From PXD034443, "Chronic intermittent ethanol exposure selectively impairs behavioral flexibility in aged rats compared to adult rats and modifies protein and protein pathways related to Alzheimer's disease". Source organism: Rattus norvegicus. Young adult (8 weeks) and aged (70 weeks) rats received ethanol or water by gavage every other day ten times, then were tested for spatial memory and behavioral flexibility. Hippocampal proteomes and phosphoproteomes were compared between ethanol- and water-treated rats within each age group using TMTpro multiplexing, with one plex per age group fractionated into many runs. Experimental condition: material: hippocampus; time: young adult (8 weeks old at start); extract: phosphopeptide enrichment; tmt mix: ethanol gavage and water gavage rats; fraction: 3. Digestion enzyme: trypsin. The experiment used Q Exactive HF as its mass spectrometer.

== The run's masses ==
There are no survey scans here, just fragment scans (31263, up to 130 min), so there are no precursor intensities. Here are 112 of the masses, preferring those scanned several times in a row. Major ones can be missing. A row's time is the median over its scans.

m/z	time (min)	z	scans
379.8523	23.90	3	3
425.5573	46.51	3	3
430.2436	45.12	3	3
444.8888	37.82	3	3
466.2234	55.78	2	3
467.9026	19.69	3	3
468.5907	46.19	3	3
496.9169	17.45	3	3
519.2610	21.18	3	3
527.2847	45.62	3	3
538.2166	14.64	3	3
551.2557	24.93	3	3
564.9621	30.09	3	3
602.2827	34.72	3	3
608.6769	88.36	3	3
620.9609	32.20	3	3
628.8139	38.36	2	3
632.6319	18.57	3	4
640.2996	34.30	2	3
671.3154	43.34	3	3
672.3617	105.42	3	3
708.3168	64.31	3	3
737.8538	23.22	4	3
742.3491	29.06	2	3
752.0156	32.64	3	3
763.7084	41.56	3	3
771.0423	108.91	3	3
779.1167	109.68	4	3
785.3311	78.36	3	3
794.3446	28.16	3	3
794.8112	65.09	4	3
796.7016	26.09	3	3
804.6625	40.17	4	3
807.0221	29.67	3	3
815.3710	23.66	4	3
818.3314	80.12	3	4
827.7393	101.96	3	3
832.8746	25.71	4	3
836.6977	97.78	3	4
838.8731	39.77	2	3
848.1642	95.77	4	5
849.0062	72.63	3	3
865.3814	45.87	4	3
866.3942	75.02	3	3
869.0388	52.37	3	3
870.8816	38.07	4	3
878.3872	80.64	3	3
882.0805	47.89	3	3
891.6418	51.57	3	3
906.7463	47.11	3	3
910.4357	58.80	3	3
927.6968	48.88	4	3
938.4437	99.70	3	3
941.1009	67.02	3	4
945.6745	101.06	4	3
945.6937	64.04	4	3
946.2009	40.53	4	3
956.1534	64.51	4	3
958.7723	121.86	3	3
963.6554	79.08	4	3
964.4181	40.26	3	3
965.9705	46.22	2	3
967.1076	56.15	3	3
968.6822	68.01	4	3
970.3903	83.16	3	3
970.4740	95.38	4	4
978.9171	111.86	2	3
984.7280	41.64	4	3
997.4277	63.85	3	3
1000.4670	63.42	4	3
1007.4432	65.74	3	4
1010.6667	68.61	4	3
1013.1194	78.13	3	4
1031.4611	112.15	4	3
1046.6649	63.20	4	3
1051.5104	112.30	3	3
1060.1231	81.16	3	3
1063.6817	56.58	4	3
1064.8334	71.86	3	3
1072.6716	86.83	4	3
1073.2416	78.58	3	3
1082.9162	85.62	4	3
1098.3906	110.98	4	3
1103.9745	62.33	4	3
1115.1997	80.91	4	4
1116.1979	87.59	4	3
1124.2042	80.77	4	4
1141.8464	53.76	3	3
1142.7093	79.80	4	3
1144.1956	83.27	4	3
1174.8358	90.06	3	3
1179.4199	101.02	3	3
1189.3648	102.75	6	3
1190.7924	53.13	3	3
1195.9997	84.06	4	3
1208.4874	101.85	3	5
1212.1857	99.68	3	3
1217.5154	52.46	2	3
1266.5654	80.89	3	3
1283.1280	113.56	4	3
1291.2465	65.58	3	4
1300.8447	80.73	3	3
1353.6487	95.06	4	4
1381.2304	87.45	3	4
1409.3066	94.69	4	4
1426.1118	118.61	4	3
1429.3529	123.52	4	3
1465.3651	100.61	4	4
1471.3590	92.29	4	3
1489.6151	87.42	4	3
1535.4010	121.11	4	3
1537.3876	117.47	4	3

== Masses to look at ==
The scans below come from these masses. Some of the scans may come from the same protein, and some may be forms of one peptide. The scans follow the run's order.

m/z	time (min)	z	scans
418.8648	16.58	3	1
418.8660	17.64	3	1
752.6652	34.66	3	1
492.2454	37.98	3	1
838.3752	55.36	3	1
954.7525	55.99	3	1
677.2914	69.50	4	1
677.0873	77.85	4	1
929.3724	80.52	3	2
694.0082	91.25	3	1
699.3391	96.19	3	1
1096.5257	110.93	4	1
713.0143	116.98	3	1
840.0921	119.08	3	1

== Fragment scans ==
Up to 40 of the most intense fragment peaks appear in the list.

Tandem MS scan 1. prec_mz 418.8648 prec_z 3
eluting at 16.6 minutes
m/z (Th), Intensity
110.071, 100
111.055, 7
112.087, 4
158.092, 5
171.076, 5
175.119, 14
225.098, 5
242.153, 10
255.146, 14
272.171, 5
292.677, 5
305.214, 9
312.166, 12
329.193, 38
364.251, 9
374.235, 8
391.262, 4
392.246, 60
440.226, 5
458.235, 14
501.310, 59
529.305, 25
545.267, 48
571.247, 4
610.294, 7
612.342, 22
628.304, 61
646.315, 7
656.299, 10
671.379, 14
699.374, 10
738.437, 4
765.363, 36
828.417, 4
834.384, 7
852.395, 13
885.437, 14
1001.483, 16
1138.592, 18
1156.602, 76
Peak identities: y1 +R (175.119); y2 +P (272.171); y3 +G (329.193); y4 +E (458.235); y5 +S (545.267); b1 +(tmtpro)-S (392.246); b2 +H (529.305); y1-NH3 (158.092); y2-NH3 (255.146); y3-NH3 (312.166); y4-H2O (440.226); y6-H3PO4 (628.304); y7-H3PO4 (765.363); b3-H3PO4 (612.342); b4-H3PO4 (699.374); b5-H3PO4 (828.417); b6-H3PO4 (885.437); a1 (364.251); a2 (501.310); imm. H (110.071); imm. R-NH3 (112.087); tag ion (305.214)
Peptide: (tmtpro)-SHT(ph)SEGPR
Certainty: 98%

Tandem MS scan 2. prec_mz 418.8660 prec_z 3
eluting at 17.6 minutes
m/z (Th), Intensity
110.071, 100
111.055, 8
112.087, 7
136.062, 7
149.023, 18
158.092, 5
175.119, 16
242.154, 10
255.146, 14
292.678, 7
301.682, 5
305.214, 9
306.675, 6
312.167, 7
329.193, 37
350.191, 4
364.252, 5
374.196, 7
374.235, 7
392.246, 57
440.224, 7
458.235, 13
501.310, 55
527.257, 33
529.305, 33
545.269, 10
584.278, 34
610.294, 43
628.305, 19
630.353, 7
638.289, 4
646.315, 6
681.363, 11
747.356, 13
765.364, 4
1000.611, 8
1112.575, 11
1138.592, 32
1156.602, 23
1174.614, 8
The same precursor as scan 1. A modification may sit on another residue here, which would move the fragments between the two sites. Recurring here: scan 1's b1, b2, y1, y3 and y4.
Peak identities: y1 +R (175.119); y3 +GP (329.193); y4 +E (458.235); b1 +(tmtpro)-S (392.246); b2 +H (529.305); b3 +T (630.353); y1-NH3 (158.092); y2-NH3 (255.146); y3-NH3 (312.167); y4-H2O (440.224); y5-H3PO4 (527.257); y6-H3PO4 (628.305); y7-H3PO4 (765.364); b3-H2O^2 (306.675); b4-H3PO4^2 (350.191); a1 (364.252); a2 (501.310); imm. H (110.071); imm. R-NH3 (112.087); tag ion (305.214)
Peptide: (tmtpro)-SHTS(ph)EGPR
Certainty: 85%
Competing matches: (tmtpro)-SHT(ph)SEGPR 15%

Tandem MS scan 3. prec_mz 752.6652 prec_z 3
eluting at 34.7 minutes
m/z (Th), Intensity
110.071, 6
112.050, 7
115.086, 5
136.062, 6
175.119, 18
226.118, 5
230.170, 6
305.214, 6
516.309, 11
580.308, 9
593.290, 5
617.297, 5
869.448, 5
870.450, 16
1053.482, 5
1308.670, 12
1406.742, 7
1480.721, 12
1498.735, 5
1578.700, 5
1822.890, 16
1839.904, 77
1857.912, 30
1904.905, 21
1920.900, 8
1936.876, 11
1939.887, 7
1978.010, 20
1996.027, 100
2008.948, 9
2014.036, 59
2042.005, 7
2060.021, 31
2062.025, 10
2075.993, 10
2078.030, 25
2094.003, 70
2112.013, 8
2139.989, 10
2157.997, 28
Peak identities: y1 +R (175.119); y6 (617.297); y9 +LRS(ph) (1053.482); b2 +(tmtpro)-M(ox)Q (580.308); y15-H3PO4 (1578.700); b2-CH4SO (516.309); tag ion (305.214)
Peptide: (tmtpro)-M(ox)QPQS(ph)SGSLRS(ph)NAGAER
Certainty: 35%
Competing matches: (tmtpro)-M(ox)QPQSS(ph)GSLRS(ph)NAGAER 20%; (tmtpro)-M(ox)QPQSSGS(ph)LRS(ph)NAGAER 15%; (tmtpro)-M(ox)QPQS(ph)SGS(ph)LRSNAGAER 10%

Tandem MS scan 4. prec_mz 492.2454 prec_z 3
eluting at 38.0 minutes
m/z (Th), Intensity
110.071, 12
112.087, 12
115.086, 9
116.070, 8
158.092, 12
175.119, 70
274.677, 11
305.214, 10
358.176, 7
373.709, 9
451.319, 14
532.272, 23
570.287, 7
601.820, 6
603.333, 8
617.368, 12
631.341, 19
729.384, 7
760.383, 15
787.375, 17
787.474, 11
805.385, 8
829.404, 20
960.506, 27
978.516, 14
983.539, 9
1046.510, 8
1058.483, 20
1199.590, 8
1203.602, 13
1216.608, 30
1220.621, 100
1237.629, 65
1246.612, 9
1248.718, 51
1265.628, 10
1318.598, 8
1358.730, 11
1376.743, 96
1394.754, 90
Peak identities: y1 +R (175.119); y4 +DLE (532.272); y5 +V (631.341); y6 +E (760.383); b2^2 +(tmtpro)-SR (274.677); b3^2 +S(ph) (358.176); b6 +EVD (1058.483); y1-NH3 (158.092); y7-H3PO4 (829.404); b3-H3PO4 (617.368); b4-H3PO4^2 (373.709); b6-H3PO4 (960.506); b8-H3PO4^2 (601.820); imm. R-NH3 (112.087); tag ion (305.214)
Peptide: (tmtpro)-SRS(ph)EVDLER
Certainty: 98%

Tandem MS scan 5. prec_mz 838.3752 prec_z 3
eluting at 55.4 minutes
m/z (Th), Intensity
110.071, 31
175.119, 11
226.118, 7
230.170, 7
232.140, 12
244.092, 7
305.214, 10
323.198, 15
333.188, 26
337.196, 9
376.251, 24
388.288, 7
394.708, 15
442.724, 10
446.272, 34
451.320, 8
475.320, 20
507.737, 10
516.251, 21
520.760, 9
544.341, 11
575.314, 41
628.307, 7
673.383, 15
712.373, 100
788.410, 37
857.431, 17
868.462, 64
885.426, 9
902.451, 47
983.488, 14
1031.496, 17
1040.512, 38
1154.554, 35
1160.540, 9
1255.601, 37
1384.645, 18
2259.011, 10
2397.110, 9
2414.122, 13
Peak identities: y1 +R (175.119); y2 +G (232.140); y3 +T (333.188); y4 +I (446.272); y5 +E (575.314); y6 +H (712.373); y8 +GV (868.462); y9 +D (983.488); y10 +G (1040.512); y10^2 (520.760); y11 +N (1154.554); y12 +T (1255.601); y12^2 (628.307); y13 +E (1384.645); b1 +(tmtpro)-A (376.251); b2 +V (475.320); b3-H3PO4 (544.341); b4-H3PO4 (673.383); b5-H3PO4 (788.410); b6-H3PO4 (902.451); b7-H3PO4 (1031.496); b8-H3PO4 (1160.540); internal NE (244.092); imm. H (110.071); tag ion (305.214)
Peptide: (tmtpro)-AVS(ph)EDNEETNGDGVHEITGR
Certainty: 99%

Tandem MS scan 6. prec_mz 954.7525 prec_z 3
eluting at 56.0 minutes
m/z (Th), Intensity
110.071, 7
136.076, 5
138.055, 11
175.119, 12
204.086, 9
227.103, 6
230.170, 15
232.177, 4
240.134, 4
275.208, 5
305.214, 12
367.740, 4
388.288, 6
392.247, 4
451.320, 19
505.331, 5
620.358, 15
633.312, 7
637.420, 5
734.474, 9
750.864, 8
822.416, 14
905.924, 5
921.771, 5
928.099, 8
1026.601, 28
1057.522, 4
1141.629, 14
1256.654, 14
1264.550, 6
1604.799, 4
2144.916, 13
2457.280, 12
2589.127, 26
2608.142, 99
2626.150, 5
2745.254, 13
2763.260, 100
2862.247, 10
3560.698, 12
Peak identities: y1 +R (175.119); y5 (1026.601); y6 +D (1141.629); y7 +D (1256.654); y9^2 +ED (750.864); b1 +(tmtpro)-S (392.247); b2 +L (505.331); b3 +D (620.358); b5 +SD (822.416); y15-H3PO4 (2144.916); b9-H3PO4 (1264.550); p (2862.247); imm. Y (136.076); tag ion (305.214)
Peptide: (tmtpro)-SLDSDES(ph)EDEDDDYQQK(tmtpro)R
Certainty: 98%

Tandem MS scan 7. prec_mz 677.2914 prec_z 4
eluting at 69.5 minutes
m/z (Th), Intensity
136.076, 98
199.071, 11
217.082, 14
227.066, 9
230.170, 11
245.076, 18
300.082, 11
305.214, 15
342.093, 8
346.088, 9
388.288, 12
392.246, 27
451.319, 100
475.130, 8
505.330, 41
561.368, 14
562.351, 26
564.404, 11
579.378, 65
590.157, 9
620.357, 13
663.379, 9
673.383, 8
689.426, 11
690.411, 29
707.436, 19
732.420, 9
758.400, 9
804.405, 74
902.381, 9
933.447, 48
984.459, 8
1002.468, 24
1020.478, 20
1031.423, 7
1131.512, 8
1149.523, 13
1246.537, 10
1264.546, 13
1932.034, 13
Compared with scan 6, this peptide measures about 156.10 Da lighter. The peaks in common include that scan's b1, b2 and b3.
Peak identities: y1 +K(tmtpro) (451.319); y2 +Q (579.378); y3 +Q (707.436); b1 +(tmtpro)-S (392.246); b2 +L (505.330); b3 +D (620.357); b5 +S(ph)D (902.381); b6 +E (1031.423); y2-H2O (561.368); y2-NH3 (562.351); y3-H2O (689.426); y3-NH3 (690.411); b5-H3PO4 (804.405); b6-H3PO4 (933.447); b7-H3PO4 (1020.478); b8-H3PO4 (1149.523); b9-H3PO4 (1264.546); internal ES-H2O (199.071); internal ES (217.082); internal DE-H2O (227.066); internal DE (245.076); internal DDD (346.088); internal DEDD (475.130); imm. Y (136.076); tag ion (305.214)
Peptide: (tmtpro)-SLDS(ph)DESEDEDDDYQQK(tmtpro)
Certainty: 99%

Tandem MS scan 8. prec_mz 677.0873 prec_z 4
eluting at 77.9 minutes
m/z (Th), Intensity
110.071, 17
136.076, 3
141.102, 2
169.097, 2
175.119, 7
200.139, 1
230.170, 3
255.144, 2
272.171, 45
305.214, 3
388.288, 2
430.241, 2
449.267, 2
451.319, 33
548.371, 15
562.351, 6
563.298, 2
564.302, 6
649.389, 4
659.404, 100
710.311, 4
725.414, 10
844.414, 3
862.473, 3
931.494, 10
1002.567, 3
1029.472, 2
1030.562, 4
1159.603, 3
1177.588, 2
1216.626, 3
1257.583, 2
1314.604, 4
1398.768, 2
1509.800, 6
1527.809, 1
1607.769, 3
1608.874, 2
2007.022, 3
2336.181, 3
Peak identities: y1 +R (175.119); y2 +P (272.171); y8 (844.414); b2 +(tmtpro)-GS (449.267); b3 +I (562.351); b4 +Y (725.414); b5 +H (862.473); b6 +S(ph) (1029.472); b8 +VE (1257.583); b9 +G (1314.604); y2-NH3 (255.144); b6-H3PO4 (931.494); b7-H3PO4 (1030.562); b8-H3PO4 (1159.603); b9-H3PO4 (1216.626); b12-H3PO4 (1527.809); b12-H2O (1607.769); b17-H3PO4 (2007.022); b20-H3PO4 (2336.181); imm. H (110.071); imm. Y (136.076); tag ion (305.214)
Peptide: (tmtpro)-GSIYHS(ph)VEGPLTVHGEGITDPR
Certainty: 99%

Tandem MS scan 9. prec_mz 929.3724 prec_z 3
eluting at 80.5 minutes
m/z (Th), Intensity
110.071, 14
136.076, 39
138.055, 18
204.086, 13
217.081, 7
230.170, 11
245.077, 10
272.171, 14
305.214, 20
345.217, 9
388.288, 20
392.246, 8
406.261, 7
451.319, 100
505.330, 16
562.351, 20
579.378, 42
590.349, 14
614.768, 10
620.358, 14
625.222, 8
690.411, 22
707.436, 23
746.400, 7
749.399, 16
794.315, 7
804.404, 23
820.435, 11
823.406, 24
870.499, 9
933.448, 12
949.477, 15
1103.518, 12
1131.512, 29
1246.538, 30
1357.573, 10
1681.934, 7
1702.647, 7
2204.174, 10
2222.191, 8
Against scan 7, this peptide measures about 79.96 Da heavier. Shared peaks include scan 7's b1, b2, b3, y1, y2 and y3.
Peak identities: y1 +K(tmtpro) (451.319); y2 +Q (579.378); y3 +Q (707.436); y4 +Y (870.499); b1 +(tmtpro)-S (392.246); b2 +L (505.330); b3 +D (620.358); y2-NH3 (562.351); y3-NH3 (690.411); b5-H3PO4 (804.404); b6-H3PO4 (933.448); internal DE-CO (217.081); internal DE (245.077); imm. Y (136.076); tag ion (305.214)
Peptide: (tmtpro)-SLDS(ph)DES(ph)EDEDDDYQQK(tmtpro)
Certainty: 98%

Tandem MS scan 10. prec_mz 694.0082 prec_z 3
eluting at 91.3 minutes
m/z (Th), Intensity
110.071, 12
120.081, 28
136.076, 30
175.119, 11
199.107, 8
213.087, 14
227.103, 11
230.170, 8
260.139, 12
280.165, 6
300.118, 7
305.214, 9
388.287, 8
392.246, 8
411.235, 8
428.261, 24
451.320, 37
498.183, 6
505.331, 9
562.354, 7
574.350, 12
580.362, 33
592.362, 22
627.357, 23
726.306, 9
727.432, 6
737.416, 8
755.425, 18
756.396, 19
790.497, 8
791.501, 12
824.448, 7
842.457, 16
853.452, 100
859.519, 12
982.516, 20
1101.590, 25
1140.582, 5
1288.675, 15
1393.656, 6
Peak identities: y1 +R (175.119); y4 +PGV (428.261); y6 +AQ (627.357); y7 +E (756.396); y8 +P (853.452); b1 +(tmtpro)-S (392.246); b2 +L (505.331); b3 +S (592.362); b4 +Y (755.425); b5 +S (842.457); y4-NH3 (411.235); y11-H3PO4 (1140.582); b3-H2O (574.350); b4-H2O (737.416); b5-H2O (824.448); b7-H3PO4 (982.516); a4 (727.432); internal PE-CO (199.107); internal PE (227.103); imm. F (120.081); imm. Y (136.076); tag ion (305.214)
Peptide: (tmtpro)-SLSYSAS(ph)FPEAQPGVR
Certainty: 98%

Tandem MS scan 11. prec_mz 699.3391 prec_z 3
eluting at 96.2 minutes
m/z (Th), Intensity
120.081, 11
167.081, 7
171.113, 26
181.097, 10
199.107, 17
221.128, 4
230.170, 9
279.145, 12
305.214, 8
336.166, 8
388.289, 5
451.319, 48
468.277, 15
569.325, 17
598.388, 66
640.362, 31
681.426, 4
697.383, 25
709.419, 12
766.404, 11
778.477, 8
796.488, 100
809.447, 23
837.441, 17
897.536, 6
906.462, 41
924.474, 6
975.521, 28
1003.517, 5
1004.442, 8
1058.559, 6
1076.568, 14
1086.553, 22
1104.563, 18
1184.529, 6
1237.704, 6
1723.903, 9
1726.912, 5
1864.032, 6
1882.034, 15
Peak identities: y1 +K(tmtpro) (451.319); y2 +F (598.388); y4 +PT (796.488); y5 +T (897.536); b1 +(tmtpro)-Y (468.277); b2 +T (569.325); b3 +A (640.362); b4 +G (697.383); y3-H2O (681.426); y4-H2O (778.477); b5-H3PO4 (766.404); b6-H3PO4 (837.441); b7-H3PO4 (1004.442); internal PT-CO (171.113); internal PT-H2O (181.097); internal PT (199.107); imm. F (120.081); tag ion (305.214)
Peptide: (tmtpro)-YTAGS(ph)AS(ph)PTPTFK(tmtpro)
Certainty: 70%
Competing matches: (tmtpro)-YTAGS(ph)ASPT(ph)PTFK(tmtpro) 25%; (tmtpro)-YTAGSAS(ph)PT(ph)PTFK(tmtpro) 5%

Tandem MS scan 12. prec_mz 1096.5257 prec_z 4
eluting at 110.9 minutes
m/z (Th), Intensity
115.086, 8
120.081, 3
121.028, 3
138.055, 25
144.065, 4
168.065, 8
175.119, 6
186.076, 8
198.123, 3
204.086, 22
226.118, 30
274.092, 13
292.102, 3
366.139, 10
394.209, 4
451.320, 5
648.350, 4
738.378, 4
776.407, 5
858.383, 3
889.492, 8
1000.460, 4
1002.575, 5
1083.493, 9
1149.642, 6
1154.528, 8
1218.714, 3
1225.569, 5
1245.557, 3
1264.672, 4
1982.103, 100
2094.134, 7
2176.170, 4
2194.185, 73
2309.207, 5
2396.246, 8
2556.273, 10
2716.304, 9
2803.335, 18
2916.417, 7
Peak identities: y1 +R (175.119); y5 (648.350); y6 +Q (776.407); y7 +L (889.492); y8 +L (1002.575); y9 +F (1149.642); y10 +D (1264.672); y14 (1982.103); y16 +PD (2194.185); y17 +D (2309.207); y18 +S (2396.246); y19 +C(cam) (2556.273); y20 +C(cam) (2716.304); y21 +S (2803.335); y22 +L (2916.417); y16-H2O (2176.170); internal PQ-CO (198.123); internal PQ (226.118); internal PQPA (394.209); imm. F (120.081)
Peptide: (ac)-AEPQPASSGLTDEAALSC(cam)C(cam)SDPDPSTK(tmtpro)DFLLQQTMLR
Certainty: 90%

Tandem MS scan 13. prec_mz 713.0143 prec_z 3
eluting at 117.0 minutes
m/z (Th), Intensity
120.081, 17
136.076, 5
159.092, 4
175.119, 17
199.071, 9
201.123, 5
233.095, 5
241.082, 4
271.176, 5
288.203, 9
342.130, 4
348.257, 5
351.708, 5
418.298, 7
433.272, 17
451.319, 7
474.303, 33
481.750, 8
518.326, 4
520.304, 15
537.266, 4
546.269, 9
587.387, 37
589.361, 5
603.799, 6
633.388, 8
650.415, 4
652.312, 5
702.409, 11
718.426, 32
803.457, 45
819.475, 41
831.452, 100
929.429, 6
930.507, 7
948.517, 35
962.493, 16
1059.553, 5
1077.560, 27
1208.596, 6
Peak identities: y1 +R (175.119); y2 +L (288.203); y4 +SV (474.303); y5 +L (587.387); y6 +M (718.426); y7 +T (819.475); y8 +E (948.517); y9 +E (1077.560); y10 +M (1208.596); b1 +(tmtpro)-Q (433.272); b2 +S (520.304); b3 +L (633.388); b5 +S(ph)E (929.429); y2-NH3 (271.176); y8-H2O (930.507); y9-H2O (1059.553); b4-H3PO4 (702.409); b5-H3PO4 (831.452); b6-H3PO4 (962.493); internal SL (201.123); internal TM (233.095)
Peptide: (tmtpro)-QSLS(ph)EMEETMLSVLR
Certainty: 99%

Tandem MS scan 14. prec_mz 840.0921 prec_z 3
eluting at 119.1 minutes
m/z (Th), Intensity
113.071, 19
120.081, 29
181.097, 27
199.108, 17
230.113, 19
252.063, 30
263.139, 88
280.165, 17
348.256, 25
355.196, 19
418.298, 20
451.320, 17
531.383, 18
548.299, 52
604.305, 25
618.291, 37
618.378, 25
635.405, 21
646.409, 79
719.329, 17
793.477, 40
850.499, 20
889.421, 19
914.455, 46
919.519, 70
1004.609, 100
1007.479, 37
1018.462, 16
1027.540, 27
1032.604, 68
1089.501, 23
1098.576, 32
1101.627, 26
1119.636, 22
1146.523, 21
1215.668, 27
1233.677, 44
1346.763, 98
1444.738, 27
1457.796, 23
Peak identities: y6 (618.291); b1 +(tmtpro)-L (418.298); b2 +L (531.383); b3 +D (646.409); b4 +F (793.477); b5 +G (850.499); b10 (1444.738); b6-H3PO4 (919.519); b7-H3PO4 (1032.604); b8-H3PO4 (1119.636); b9-H3PO4 (1233.677); b10-H3PO4 (1346.763); internal PT-H2O (181.097); internal PT (199.108); internal TQ (230.113); internal PTVG (355.196); imm. F (120.081)
Peptide: (tmtpro)-LLDFGS(ph)LSNLQVTQPTVGMN
Certainty: 90%
Competing matches: (tmtpro)-LLDFGSLS(ph)NLQVTQPTVGMN 5%

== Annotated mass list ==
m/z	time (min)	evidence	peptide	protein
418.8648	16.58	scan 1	(tmtpro)-SHT(ph)SEGPR	Ndrg1
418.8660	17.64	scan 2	(tmtpro)-SHTS(ph)EGPR (site uncertain)	Ndrg1
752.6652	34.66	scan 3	(tmtpro)-M(ox)QPQS(ph)SGSLRS(ph)NAGAER (only a guess)	Bltp1, if the peptide is right
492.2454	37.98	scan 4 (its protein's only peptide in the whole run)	(tmtpro)-SRS(ph)EVDLER	Gmpr (rests on one peptide)
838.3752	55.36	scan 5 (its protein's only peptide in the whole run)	(tmtpro)-AVS(ph)EDNEETNGDGVHEITGR	Ahi1 (rests on one peptide)
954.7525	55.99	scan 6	(tmtpro)-SLDSDES(ph)EDEDDDYQQK(tmtpro)R	Pdap1
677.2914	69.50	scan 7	(tmtpro)-SLDS(ph)DESEDEDDDYQQK(tmtpro)	Pdap1
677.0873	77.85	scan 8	(tmtpro)-GSIYHS(ph)VEGPLTVHGEGITDPR	Bltp1
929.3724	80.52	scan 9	(tmtpro)-SLDS(ph)DES(ph)EDEDDDYQQK(tmtpro)	Pdap1
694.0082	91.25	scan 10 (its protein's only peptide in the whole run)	(tmtpro)-SLSYSAS(ph)FPEAQPGVR	Mast4 (rests on one peptide)
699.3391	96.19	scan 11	(tmtpro)-YTAGS(ph)AS(ph)PTPTFK(tmtpro) (site uncertain)	Bltp1
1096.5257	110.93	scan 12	(ac)-AEPQPASSGLTDEAALSC(cam)C(cam)SDPDPSTK(tmtpro)DFLLQQTMLR	Glo1
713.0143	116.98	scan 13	(tmtpro)-QSLS(ph)EMEETMLSVLR	Bltp1
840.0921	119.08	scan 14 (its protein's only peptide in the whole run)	(tmtpro)-LLDFGS(ph)LSNLQVTQPTVGMN (site uncertain)	Rps17 (rests on one peptide)

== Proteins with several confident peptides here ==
- Scans 6, 7 and 9: 2 peptides of 28 kDa heat- and acid-stable phosphoprotein (Pdap1, Q62785). These scans cover residues 57-74 of its 181 residues.
- Scans 8, 11 and 13: 3 peptides of Bridge-like lipid transfer protein family member 1 (Bltp1, F1LVK0). These scans cover residues 678-692, 1431-1452 and 2597-2609 of its 5042 residues. Scan 3 may belong here too.